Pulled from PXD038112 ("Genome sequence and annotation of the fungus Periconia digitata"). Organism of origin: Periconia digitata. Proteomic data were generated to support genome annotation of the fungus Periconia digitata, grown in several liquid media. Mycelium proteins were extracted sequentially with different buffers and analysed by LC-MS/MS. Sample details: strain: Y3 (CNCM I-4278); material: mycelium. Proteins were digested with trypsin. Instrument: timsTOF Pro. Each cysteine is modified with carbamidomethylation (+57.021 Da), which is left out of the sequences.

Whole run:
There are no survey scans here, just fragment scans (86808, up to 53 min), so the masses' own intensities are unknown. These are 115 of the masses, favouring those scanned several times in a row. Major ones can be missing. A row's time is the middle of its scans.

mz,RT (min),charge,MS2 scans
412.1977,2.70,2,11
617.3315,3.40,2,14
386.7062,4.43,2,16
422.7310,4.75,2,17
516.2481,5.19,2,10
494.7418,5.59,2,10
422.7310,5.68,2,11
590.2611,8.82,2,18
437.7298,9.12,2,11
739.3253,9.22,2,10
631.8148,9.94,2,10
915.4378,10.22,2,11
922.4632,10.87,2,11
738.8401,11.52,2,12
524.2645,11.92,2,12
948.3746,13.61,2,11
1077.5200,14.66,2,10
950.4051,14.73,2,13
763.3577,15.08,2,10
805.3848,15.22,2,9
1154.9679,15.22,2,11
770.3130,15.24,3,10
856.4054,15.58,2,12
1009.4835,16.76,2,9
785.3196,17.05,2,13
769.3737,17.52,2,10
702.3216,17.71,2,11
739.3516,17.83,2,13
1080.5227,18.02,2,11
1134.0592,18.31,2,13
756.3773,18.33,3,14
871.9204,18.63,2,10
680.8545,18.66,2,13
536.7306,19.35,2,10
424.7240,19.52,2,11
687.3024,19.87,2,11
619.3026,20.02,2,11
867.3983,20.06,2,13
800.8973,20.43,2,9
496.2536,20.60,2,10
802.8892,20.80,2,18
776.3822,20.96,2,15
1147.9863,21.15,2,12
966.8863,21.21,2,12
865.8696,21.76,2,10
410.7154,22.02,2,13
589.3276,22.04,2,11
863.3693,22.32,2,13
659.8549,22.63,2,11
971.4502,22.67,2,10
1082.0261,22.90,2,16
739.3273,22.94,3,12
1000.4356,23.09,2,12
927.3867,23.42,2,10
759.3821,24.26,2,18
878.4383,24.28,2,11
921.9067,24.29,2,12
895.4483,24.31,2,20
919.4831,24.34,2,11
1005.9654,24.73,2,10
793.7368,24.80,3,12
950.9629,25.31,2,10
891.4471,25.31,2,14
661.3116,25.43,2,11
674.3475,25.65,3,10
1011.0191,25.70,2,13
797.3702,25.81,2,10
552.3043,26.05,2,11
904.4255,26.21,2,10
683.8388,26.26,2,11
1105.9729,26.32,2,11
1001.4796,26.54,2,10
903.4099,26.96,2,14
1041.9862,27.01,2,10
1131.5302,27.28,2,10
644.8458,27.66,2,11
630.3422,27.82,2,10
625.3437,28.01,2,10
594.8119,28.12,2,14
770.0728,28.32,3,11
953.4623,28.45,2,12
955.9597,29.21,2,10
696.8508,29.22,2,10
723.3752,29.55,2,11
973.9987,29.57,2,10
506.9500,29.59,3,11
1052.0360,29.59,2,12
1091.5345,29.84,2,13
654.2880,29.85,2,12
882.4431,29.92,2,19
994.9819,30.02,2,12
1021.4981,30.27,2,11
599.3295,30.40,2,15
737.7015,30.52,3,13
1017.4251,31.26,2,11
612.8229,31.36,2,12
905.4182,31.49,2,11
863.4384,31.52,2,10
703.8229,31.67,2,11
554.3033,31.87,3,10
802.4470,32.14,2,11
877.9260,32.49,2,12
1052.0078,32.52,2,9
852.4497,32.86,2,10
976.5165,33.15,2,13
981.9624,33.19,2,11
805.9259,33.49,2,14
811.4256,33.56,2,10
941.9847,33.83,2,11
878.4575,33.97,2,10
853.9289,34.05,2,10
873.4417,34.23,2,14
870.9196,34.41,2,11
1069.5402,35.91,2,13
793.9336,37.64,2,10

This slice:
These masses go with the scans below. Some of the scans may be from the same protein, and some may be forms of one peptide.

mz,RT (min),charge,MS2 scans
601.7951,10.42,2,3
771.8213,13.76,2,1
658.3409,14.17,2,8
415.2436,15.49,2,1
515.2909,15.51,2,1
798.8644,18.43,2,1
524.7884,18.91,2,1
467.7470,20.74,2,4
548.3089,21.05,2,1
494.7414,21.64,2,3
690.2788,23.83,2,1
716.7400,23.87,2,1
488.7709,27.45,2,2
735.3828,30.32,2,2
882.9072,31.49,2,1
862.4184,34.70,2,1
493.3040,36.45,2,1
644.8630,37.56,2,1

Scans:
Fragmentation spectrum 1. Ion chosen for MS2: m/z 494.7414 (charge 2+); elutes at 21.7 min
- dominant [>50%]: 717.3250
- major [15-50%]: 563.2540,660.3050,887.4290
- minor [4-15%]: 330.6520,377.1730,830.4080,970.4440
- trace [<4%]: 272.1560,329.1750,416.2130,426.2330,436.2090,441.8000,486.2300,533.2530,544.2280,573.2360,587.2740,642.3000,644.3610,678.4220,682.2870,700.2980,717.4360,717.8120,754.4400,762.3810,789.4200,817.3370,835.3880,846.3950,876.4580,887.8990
Peak assignments: y3 +SDR at 377.1730; y4 +W at 563.2540; y5 +P at 660.3050; y5 2+ at 330.6520; y6 +G at 717.3250; y7 +L at 830.4080; y8 +G at 887.4290; b3 +TGL at 272.1560; b4 +G at 329.1750; b5 +P at 426.2330; y5-H2O at 642.3000; y6-NH3 at 700.2980; prec-NH3 2+ at 486.2300
First choice: TGLGPWSDR, 99%
From: FAD-binding FR-type domain-containing protein (PDIGIT_LOCUS5452, A0A9W4UDQ1)

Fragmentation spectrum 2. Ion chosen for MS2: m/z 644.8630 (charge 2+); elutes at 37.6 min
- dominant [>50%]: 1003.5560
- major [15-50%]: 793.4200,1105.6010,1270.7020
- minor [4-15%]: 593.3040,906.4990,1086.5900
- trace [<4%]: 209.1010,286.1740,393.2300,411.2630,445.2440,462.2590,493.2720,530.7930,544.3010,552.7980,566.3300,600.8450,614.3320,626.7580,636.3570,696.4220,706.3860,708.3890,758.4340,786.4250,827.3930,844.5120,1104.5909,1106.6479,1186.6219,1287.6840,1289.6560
Peak assignments: y4 at 462.2590; y5 +M at 593.3040; y6 +I at 706.3860; y7 +S at 793.4200; y8 +L at 906.4990; y9 +P at 1003.5560; y10 +T at 1104.5909; y10 2+ at 552.7980; b3 +ALT at 286.1740; b7 at 696.4220; y4-NH3 at 445.2440; y9-H2O 2+ at 493.2720; y10-H2O at 1086.5900; y10-NH3 2+ at 544.3010; y11-NH3 2+ at 600.8450; prec-NH3 2+ at 636.3570
First choice: ALTPLSIMLSSR, 99%
From: FAD-binding FR-type domain-containing protein (PDIGIT_LOCUS5452, A0A9W4UDQ1)

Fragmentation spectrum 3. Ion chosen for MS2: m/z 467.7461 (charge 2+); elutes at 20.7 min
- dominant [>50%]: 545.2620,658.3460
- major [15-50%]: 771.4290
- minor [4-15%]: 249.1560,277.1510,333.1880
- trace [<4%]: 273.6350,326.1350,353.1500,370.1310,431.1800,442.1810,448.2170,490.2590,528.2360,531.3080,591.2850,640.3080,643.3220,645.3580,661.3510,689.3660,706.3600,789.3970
Peak assignments: y3 +ASR at 333.1880; y4 +D at 448.2170; y5 +P at 545.2620; y6 +L at 658.3460; y7 +L at 771.4290; b2 +YL at 277.1510; y4-NH3 at 431.1800; y5-NH3 at 528.2360; a2 at 249.1560
First choice: YLLPDASR, 99%
From: FAD-binding FR-type domain-containing protein (PDIGIT_LOCUS5452, A0A9W4UDQ1)

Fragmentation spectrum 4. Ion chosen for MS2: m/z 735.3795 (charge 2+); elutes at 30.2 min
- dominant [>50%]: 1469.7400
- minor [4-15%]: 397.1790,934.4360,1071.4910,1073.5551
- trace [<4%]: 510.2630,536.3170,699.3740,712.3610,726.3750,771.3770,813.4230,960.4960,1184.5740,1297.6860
Peak assignments: y4 at 397.1790; y5 +L at 510.2630; y7 +NF at 771.3770; y8 +Y at 934.4360; y9 +H at 1071.4910; y10 +L at 1184.5740; y11 +L at 1297.6860; b5 at 536.3170; b6 +Y at 699.3740; b7 +N at 813.4230; b8 +F at 960.4960; b9 +L at 1073.5551; prec-H2O 2+ at 726.3750; prec at 1469.7400
First choice: TALLHYNFLPSGH, 99%
From: FAD-binding FR-type domain-containing protein (PDIGIT_LOCUS5452, A0A9W4UDQ1)

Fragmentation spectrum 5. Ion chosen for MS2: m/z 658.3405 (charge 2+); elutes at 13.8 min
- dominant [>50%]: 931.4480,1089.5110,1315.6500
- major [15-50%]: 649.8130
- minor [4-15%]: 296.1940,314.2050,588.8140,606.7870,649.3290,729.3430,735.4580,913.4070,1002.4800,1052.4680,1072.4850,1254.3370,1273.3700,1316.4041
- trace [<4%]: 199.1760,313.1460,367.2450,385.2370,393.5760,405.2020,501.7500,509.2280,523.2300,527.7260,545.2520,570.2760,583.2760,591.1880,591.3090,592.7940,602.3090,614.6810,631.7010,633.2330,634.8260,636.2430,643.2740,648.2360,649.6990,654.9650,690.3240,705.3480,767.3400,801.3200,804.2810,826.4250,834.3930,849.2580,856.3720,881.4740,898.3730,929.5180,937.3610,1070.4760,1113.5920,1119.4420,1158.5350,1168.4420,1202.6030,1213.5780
Peak assignments: y4 at 405.2020; y6 +SV at 591.3090; y7 +N at 705.3480; y8 +E at 834.3930; y9 +P at 931.4480; y10 +A at 1002.4800; y10 2+ at 501.7500; y11 +S at 1089.5110; y11 2+ at 545.2520; y12 +I at 1202.6030; b3 +LIS at 314.2050; b4 +A at 385.2370; y11-NH3 at 1072.4850; y12-H2O 2+ at 592.7940; b3-H2O at 296.1940; a2 at 199.1760; prec-H2O 2+ at 649.3290
First choice: LISAPENSVNGSK, 99%
From: FAD-binding FR-type domain-containing protein (PDIGIT_LOCUS5452, A0A9W4UDQ1)

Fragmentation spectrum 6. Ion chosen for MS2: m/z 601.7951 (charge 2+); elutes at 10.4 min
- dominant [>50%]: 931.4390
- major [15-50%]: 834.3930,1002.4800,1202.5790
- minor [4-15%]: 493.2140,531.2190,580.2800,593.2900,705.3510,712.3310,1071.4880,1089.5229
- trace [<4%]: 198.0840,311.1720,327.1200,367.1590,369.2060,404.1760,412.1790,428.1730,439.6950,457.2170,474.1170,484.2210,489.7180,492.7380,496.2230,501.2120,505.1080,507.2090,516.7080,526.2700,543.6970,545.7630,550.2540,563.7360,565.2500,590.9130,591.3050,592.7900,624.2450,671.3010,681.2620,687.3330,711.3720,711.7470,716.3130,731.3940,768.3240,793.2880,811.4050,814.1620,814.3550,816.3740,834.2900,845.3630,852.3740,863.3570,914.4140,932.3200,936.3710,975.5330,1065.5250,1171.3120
Against scan 5, the neutral mass is about 113.09 Da lighter. Recurring here: that scan's y6, y7, y8, y9, y10 and y11.
Peak assignments: y6 at 591.3050; y7 +N at 705.3510; y8 +E at 834.3930; y9 +P at 931.4390; y10 +A at 1002.4800; y11 +S at 1089.5229; b4 at 369.2060; y7-H2O at 687.3330; y8-H2O at 816.3740; y9-NH3 at 914.4140; y9-H2O 2+ at 457.2170; y10-H2O 2+ at 492.7380; y11-H2O at 1071.4880; prec-H2O 2+ at 592.7900; prec-NH3 2+ at 593.2900; int(APEN) at 412.1790; int(PENS) at 428.1730
First choice: ISAPENSVNGSK, 99%
From: FAD-binding FR-type domain-containing protein (PDIGIT_LOCUS5452, A0A9W4UDQ1)

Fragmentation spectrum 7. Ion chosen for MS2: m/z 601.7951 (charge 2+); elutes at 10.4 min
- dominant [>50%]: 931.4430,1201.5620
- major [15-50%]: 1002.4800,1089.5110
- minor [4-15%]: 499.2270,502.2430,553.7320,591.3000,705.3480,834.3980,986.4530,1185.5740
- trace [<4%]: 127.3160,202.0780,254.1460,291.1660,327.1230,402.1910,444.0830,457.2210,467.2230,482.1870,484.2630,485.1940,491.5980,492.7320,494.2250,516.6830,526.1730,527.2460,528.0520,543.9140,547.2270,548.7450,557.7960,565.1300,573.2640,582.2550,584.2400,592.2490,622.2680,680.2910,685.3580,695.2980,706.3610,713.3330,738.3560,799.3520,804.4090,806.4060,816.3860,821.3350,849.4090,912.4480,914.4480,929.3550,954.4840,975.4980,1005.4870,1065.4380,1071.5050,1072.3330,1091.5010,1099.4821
Same precursor as scan 6 and at about the same time. Recurring here: that scan's y6, y7, y8, y9, y10 and y11.
Peak assignments: y3 +GSK at 291.1660; y6 +SVN at 591.3000; y7 +N at 705.3480; y8 +E at 834.3980; y9 +P at 931.4430; y10 +A at 1002.4800; y11 +S at 1089.5110; b9 at 912.4480; y8-H2O at 816.3860; y9-H2O 2+ at 457.2210; y10-H2O 2+ at 492.7320; y11-H2O at 1071.5050; b3-H2O at 254.1460; int(PENSV) at 527.2460
First choice: ISAPENSVNGSK, 99%
From: FAD-binding FR-type domain-containing protein (PDIGIT_LOCUS5452, A0A9W4UDQ1)

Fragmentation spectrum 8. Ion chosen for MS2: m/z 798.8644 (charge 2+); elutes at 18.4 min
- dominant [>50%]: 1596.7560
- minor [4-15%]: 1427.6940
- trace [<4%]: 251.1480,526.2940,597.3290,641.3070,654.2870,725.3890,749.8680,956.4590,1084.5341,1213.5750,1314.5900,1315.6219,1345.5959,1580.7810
Peak assignments: b2 +HI at 251.1480; b5 +QDF at 641.3070
First choice: HIQDFSTASEVEPH, 25% or none of these, 75%
From: FAD-binding FR-type domain-containing protein (PDIGIT_LOCUS5452, A0A9W4UDQ1), if the peptide is right

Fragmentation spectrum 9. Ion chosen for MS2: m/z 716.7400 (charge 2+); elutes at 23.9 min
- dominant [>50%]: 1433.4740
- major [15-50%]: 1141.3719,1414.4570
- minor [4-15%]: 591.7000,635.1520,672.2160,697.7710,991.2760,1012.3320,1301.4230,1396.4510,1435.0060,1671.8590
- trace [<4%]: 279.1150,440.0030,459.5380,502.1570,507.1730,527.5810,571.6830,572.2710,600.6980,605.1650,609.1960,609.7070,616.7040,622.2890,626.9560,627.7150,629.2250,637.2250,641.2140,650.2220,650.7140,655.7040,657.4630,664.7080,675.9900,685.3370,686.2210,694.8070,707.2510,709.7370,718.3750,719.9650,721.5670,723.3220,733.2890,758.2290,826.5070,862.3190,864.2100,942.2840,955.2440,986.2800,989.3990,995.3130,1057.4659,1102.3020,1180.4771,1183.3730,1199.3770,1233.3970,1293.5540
Peak assignments: b8 at 1012.3320; b9 +E at 1141.3719; y9-NH3 at 1102.3020; b8-NH3 at 995.3130
First choice: AEIEQCLDEGTD with an iron(III) ion in place of three protons (+52.911 Da) (unlocalised), 40% or none of these, 60%
From: Uncharacterized protein (PDIGIT_LOCUS2993, A0A9W4XRE1), if the peptide is right

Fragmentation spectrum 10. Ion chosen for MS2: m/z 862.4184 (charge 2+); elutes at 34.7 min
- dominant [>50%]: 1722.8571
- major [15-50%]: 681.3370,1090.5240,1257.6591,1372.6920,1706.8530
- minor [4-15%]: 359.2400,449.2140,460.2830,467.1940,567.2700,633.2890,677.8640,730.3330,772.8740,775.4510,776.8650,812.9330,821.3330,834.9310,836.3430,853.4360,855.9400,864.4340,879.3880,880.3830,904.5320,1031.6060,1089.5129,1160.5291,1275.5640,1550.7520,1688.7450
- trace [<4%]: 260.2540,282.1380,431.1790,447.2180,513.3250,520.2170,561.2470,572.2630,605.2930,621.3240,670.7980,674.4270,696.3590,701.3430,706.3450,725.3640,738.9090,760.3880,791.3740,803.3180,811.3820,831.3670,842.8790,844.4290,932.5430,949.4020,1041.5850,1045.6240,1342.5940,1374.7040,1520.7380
Peak assignments: y3 +ALR at 359.2400; y4 +T at 460.2830; y6 +TL at 674.4270; y11 at 1257.6591; y12 +D at 1372.6920; y13 2+ +F at 760.3880; b4 at 467.1940; b7 +PEQ at 821.3330; b8 +Q at 949.4020; y12-H2O 2+ at 677.8640; prec-H2O 2+ at 853.4360
First choice: GFFDPEQQTTLTALR, 90%
From: Uncharacterized protein (PDIGIT_LOCUS2993, A0A9W4XRE1)

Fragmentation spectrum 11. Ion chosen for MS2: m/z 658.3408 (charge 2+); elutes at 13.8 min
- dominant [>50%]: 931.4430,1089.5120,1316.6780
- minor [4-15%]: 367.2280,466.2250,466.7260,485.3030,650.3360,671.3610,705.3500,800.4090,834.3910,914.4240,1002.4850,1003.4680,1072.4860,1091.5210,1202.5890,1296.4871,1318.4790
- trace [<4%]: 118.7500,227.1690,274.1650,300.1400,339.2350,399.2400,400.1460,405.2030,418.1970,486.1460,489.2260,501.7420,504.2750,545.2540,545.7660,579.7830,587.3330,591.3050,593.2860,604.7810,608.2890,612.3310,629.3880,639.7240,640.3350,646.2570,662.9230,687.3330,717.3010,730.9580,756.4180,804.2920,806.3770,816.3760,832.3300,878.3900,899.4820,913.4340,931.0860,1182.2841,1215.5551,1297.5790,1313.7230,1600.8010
The same precursor as scan 5 and at about the same time. Recurring here: scan 5's y7, y8, y9, y10, y10 2+, y11, y11 2+ and y12.
Peak assignments: y4 at 405.2030; y5 +V at 504.2750; y6 +S at 591.3050; y7 +N at 705.3500; y8 +E at 834.3910; y9 +P at 931.4430; y9 2+ at 466.2250; y10 +A at 1002.4850; y10 2+ at 501.7420; y11 +S at 1089.5120; y11 2+ at 545.2540; y12 +I at 1202.5890; y7-H2O at 687.3330; y8-H2O at 816.3760; y9-H2O at 913.4340; y9-NH3 at 914.4240; y11-NH3 at 1072.4860; y12-NH3 2+ at 593.2860; b4-H2O at 367.2280
First choice: LISAPENSVNGSK, 99%
From: FAD-binding FR-type domain-containing protein (PDIGIT_LOCUS5452, A0A9W4UDQ1)

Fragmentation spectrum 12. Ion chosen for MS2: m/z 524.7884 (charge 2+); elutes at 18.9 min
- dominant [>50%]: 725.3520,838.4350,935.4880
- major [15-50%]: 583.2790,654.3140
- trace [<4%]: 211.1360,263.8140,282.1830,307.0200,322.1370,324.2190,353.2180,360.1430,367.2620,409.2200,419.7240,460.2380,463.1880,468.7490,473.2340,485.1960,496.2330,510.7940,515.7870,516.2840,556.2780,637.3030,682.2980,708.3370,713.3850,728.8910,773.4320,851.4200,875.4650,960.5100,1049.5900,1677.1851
Peak assignments: y3 +YAR at 409.2200; y5 +SS at 583.2790; y6 +A at 654.3140; y7 +A at 725.3520; y8 +L at 838.4350; y8 2+ at 419.7240; y9 +P at 935.4880; prec-H2O 2+ at 515.7870; int(SYA) at 322.1370; int(PLAA) at 353.2180
First choice: LPLAASSYAR, 99%
From: FAD-binding FR-type domain-containing protein (PDIGIT_LOCUS5452, A0A9W4UDQ1)

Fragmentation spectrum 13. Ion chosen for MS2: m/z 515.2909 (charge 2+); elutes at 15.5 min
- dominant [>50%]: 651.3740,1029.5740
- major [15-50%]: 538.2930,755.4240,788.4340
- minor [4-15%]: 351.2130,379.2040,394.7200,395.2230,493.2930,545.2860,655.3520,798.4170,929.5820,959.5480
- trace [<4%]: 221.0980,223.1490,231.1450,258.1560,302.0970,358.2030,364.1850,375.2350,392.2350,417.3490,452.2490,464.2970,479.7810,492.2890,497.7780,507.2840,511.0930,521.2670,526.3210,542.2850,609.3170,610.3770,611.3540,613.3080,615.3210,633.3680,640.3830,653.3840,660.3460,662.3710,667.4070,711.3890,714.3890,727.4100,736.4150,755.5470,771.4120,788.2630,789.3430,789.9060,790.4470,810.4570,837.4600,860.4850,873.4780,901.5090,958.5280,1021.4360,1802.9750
Peak assignments: y3 +VTR at 375.2350; y4 +Y at 538.2930; y5 +I at 651.3740; y6 +H at 788.4340; y6 2+ at 394.7200; y7 +I at 901.5090; y8 +G at 958.5280; y8 2+ at 479.7810; b4 at 379.2040; b5 +I at 492.2890; b6 +Y at 655.3520; y2-H2O at 258.1560; y3-NH3 at 358.2030; y4-NH3 at 521.2670; y5-H2O at 633.3680; y6-NH3 at 771.4120; b7-H2O at 736.4150; b8-H2O at 837.4600; a4 at 351.2130; a5 at 464.2970; prec at 1029.5740; int(YVT) at 364.1850
First choice: AGIHIYVTR, 99%
From: FAD-binding FR-type domain-containing protein (PDIGIT_LOCUS5452, A0A9W4UDQ1)

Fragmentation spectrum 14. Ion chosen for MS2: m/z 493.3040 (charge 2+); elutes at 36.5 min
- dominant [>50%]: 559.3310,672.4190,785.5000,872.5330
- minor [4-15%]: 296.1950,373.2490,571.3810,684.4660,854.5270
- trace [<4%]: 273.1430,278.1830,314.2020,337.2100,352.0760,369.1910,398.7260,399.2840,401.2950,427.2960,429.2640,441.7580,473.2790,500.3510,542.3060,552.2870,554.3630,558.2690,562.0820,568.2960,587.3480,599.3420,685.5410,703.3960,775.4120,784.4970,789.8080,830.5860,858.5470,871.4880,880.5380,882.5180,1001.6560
Peak assignments: y3 +VVR at 373.2490; y4 +W at 559.3310; y5 +I at 672.4190; y6 +L at 785.5000; y7 +S at 872.5330; b3 +ISL at 314.2020; b4 +I at 427.2960; y4-NH3 at 542.3060; y7-H2O at 854.5270; b3-H2O at 296.1950
First choice: ISLIWVVR, 99%
From: FAD-binding FR-type domain-containing protein (PDIGIT_LOCUS5452, A0A9W4UDQ1)

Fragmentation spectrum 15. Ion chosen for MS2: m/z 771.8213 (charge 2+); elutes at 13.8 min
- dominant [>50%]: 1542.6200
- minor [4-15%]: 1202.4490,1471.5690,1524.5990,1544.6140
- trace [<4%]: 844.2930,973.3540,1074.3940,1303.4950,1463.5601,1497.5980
Peak assignments: y6 at 844.2930; y7 +E at 973.3540; y8 +T at 1074.3940; y10 +GA at 1202.4490; y11 +T at 1303.4950; y13 +PA at 1471.5690; prec at 1542.6200
First choice: APATGATEDCFSCR, 90%
From: Zn(2)-C6 fungal-type domain-containing protein (PDIGIT_LOCUS12736, A0A9W4XT10)

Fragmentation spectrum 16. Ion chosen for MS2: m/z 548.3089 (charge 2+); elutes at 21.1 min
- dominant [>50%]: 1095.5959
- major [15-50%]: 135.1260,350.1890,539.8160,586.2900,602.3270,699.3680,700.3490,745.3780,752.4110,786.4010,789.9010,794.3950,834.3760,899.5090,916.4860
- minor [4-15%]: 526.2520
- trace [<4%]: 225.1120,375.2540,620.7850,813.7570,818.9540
Peak assignments: y5 at 602.3270; y6 +P at 699.3680; y6 2+ at 350.1890; y7 +S at 786.4010
First choice: VPLSPQLDAR, 75% or none of these, 25%
From: Uncharacterized protein (PDIGIT_LOCUS5240, A0A9W4UA75), if the peptide is right

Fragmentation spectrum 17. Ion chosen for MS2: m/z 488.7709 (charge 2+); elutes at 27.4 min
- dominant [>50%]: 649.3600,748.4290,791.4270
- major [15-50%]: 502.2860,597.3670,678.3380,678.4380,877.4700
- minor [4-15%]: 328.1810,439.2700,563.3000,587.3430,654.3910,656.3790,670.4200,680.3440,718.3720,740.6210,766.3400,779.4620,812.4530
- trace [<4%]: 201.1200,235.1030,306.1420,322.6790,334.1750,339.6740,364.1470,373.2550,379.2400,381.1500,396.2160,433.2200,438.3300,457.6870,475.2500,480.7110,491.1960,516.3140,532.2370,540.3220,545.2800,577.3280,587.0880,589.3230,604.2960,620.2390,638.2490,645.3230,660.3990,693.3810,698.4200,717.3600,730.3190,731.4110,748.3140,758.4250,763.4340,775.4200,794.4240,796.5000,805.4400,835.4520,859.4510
Peak assignments: y3 +VVR at 373.2550; y5 +FE at 649.3600; y6 +V at 748.4290; y7 +E at 877.4700; b3 +VEV at 328.1810; b4 +F at 475.2500; b5 +E at 604.2960; y6-NH3 at 731.4110; y7-H2O at 859.4510; a2 at 201.1200
First choice: VEVFEVVR, 98%
From: DUF1989 domain-containing protein (PDIGIT_LOCUS9835, A0A9W4UJA7)

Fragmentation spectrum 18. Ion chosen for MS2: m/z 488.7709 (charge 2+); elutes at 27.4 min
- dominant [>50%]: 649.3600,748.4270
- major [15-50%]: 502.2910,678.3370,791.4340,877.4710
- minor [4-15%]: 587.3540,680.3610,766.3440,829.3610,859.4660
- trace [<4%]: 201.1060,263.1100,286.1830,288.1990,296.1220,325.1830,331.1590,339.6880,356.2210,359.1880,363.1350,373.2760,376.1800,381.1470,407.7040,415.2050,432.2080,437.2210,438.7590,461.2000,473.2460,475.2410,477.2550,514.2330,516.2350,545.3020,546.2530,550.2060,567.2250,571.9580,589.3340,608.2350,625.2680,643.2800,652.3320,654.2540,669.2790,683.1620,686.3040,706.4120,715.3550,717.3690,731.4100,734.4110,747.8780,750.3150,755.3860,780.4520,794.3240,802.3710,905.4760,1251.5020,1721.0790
The same precursor as scan 17 and at about the same time. Shared peaks include that scan's y5, y6 and y7.
Peak assignments: y4 at 502.2910; y5 +F at 649.3600; y5 2+ at 325.1830; y6 +V at 748.4270; y7 +E at 877.4710; y3-NH3 at 356.2210; y7-H2O at 859.4660; int(EVF) at 376.1800
First choice: VEVFEVVR, 95%
From: DUF1989 domain-containing protein (PDIGIT_LOCUS9835, A0A9W4UJA7)

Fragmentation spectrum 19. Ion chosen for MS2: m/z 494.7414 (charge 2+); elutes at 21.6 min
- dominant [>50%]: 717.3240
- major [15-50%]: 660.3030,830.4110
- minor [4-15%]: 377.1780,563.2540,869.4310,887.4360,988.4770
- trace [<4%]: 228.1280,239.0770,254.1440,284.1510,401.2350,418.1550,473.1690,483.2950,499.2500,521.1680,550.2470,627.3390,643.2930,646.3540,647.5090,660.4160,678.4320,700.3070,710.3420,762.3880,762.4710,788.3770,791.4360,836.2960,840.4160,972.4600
Same precursor as scan 1 and at about the same time. Shared peaks include that scan's y3, y4, y5, y6, y7 and y8.
Peak assignments: y3 +SDR at 377.1780; y4 +W at 563.2540; y5 +P at 660.3030; y6 +G at 717.3240; y7 +L at 830.4110; y8 +G at 887.4360; y5-NH3 at 643.2930; y6-NH3 at 700.3070; y8-H2O at 869.4310; b3-H2O at 254.1440; prec at 988.4770
First choice: TGLGPWSDR, 99%
From: FAD-binding FR-type domain-containing protein (PDIGIT_LOCUS5452, A0A9W4UDQ1)

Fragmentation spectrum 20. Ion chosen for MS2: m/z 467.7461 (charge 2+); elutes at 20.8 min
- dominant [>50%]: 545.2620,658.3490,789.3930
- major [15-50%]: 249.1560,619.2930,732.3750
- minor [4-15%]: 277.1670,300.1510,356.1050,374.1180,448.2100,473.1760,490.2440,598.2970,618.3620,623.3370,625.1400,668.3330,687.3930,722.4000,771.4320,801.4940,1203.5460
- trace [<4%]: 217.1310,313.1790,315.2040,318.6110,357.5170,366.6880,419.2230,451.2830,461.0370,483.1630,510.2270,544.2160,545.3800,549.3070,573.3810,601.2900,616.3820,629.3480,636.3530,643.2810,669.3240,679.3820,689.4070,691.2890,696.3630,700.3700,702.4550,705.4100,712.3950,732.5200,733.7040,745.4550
The same precursor as scan 3 and at about the same time. Recurring here: scan 3's y4, y5, y6 and y7.
Peak assignments: y4 at 448.2100; y5 +P at 545.2620; y6 +L at 658.3490; y7 +L at 771.4320; a2 at 249.1560
First choice: YLLPDASR, 95%
From: FAD-binding FR-type domain-containing protein (PDIGIT_LOCUS5452, A0A9W4UDQ1)

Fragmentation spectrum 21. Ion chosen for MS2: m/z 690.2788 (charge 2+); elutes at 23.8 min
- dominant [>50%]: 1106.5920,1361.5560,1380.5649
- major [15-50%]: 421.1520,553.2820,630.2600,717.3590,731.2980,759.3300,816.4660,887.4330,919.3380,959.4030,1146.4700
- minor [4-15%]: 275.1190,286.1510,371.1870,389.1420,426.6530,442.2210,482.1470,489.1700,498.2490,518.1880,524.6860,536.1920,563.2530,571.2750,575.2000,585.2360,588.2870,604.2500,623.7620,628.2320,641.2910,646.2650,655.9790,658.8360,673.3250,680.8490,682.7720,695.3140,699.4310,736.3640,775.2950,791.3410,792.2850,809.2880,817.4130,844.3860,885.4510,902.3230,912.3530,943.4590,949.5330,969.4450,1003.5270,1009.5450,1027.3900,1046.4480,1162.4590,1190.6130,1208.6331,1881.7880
Peak assignments: y4 at 421.1520; y5 +D at 536.1920; y7 +CL at 809.2880; b5 at 571.2750; b6 +C at 731.2980; b7 +L at 844.3860; b8 +D at 959.4030; y8-H2O at 919.3380; y10-NH3 at 1162.4590
First choice: AEIEQCLDEGTD, 90%
From: Uncharacterized protein (PDIGIT_LOCUS2993, A0A9W4XRE1)

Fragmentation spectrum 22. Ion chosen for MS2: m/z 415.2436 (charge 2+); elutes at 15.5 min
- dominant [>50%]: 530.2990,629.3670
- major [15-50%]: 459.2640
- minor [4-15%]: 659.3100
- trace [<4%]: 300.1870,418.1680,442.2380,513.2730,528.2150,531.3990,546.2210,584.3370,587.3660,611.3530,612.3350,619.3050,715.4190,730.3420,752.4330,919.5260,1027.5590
Peak assignments: y4 at 459.2640; y5 +A at 530.2990; y6 +V at 629.3670; b3 +SIV at 300.1870; y4-NH3 at 442.2380; y5-NH3 at 513.2730; y6-NH3 at 612.3350
First choice: SIVAGLNR, 90%
From: FAD-binding FR-type domain-containing protein (PDIGIT_LOCUS5452, A0A9W4UDQ1)

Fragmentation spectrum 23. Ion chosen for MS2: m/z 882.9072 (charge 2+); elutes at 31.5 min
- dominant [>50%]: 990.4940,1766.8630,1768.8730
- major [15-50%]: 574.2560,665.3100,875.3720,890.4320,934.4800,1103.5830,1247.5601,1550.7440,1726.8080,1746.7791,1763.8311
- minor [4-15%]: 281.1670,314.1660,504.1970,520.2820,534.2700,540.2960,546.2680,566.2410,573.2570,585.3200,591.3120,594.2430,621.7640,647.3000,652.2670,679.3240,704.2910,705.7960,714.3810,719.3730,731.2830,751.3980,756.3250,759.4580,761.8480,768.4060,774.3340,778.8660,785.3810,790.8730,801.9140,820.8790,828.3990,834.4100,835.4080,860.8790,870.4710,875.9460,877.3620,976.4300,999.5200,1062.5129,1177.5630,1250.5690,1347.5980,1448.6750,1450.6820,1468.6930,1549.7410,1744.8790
Peak assignments: y7 at 890.4320; y9 +AT at 1062.5129; b3 +AEL at 314.1660; b5 +ME at 574.2560; b7 +EA at 774.3340; b8 +T at 875.3720; b7-H2O at 756.3250
First choice: AELMEEATPIDNEFR, 90%
From: Uncharacterized protein (PDIGIT_LOCUS5240, A0A9W4UA75)

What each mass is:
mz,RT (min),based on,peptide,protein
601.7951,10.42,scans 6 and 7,ISAPENSVNGSK,FAD-binding FR-type domain-containing protein (A0A9W4UDQ1)
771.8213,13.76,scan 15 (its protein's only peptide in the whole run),APATGATEDCFSCR,Zn(2)-C6 fungal-type domain-containing protein (A0A9W4XT10) (rests on one peptide)
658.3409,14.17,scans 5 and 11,LISAPENSVNGSK,FAD-binding FR-type domain-containing protein (A0A9W4UDQ1)
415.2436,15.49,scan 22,SIVAGLNR,FAD-binding FR-type domain-containing protein (A0A9W4UDQ1)
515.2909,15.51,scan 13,AGIHIYVTR,FAD-binding FR-type domain-containing protein (A0A9W4UDQ1)
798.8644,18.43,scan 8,HIQDFSTASEVEPH (only a guess),"FAD-binding FR-type domain-containing protein (A0A9W4UDQ1), if the peptide is right"
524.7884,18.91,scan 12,LPLAASSYAR,FAD-binding FR-type domain-containing protein (A0A9W4UDQ1)
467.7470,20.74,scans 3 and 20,YLLPDASR,FAD-binding FR-type domain-containing protein (A0A9W4UDQ1)
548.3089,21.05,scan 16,VPLSPQLDAR (uncertain),"Uncharacterized protein (A0A9W4UA75), if the peptide is right"
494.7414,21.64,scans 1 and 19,TGLGPWSDR,FAD-binding FR-type domain-containing protein (A0A9W4UDQ1)
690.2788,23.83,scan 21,AEIEQCLDEGTD,Uncharacterized protein (A0A9W4XRE1)
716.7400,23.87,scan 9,"AEIEQCLDEGTD and an iron(III) ion in place of three protons (+52.911 Da), position not fixed by the fragments (only a guess)","Uncharacterized protein (A0A9W4XRE1), if the peptide is right"
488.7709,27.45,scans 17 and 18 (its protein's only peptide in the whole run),VEVFEVVR,DUF1989 domain-containing protein (A0A9W4UJA7) (rests on one peptide)
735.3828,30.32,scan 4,TALLHYNFLPSGH,FAD-binding FR-type domain-containing protein (A0A9W4UDQ1)
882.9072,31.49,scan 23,AELMEEATPIDNEFR,Uncharacterized protein (A0A9W4UA75)
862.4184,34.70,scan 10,GFFDPEQQTTLTALR,Uncharacterized protein (A0A9W4XRE1)
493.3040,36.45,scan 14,ISLIWVVR,FAD-binding FR-type domain-containing protein (A0A9W4UDQ1)
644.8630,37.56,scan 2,ALTPLSIMLSSR,FAD-binding FR-type domain-containing protein (A0A9W4UDQ1)

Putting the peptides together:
- Scans 1, 2, 3, 4, 5, 6, 7, 11, 12, 13, 14, 19, 20 and 22: 10 peptides of FAD-binding FR-type domain-containing protein (PDIGIT_LOCUS5452, A0A9W4UDQ1). These scans cover residues 101-110, 112-119, 168-176, 183-194, 329-341, 432-444, 501-508, 532-540 and 638-645 of its 668 residues. Scan 8 may belong here too.
- Scans 10 and 21: 2 peptides of Uncharacterized protein (PDIGIT_LOCUS2993, A0A9W4XRE1). These scans cover residues 293-307 and 402-413 of its 413 residues. Scan 9 may belong here too.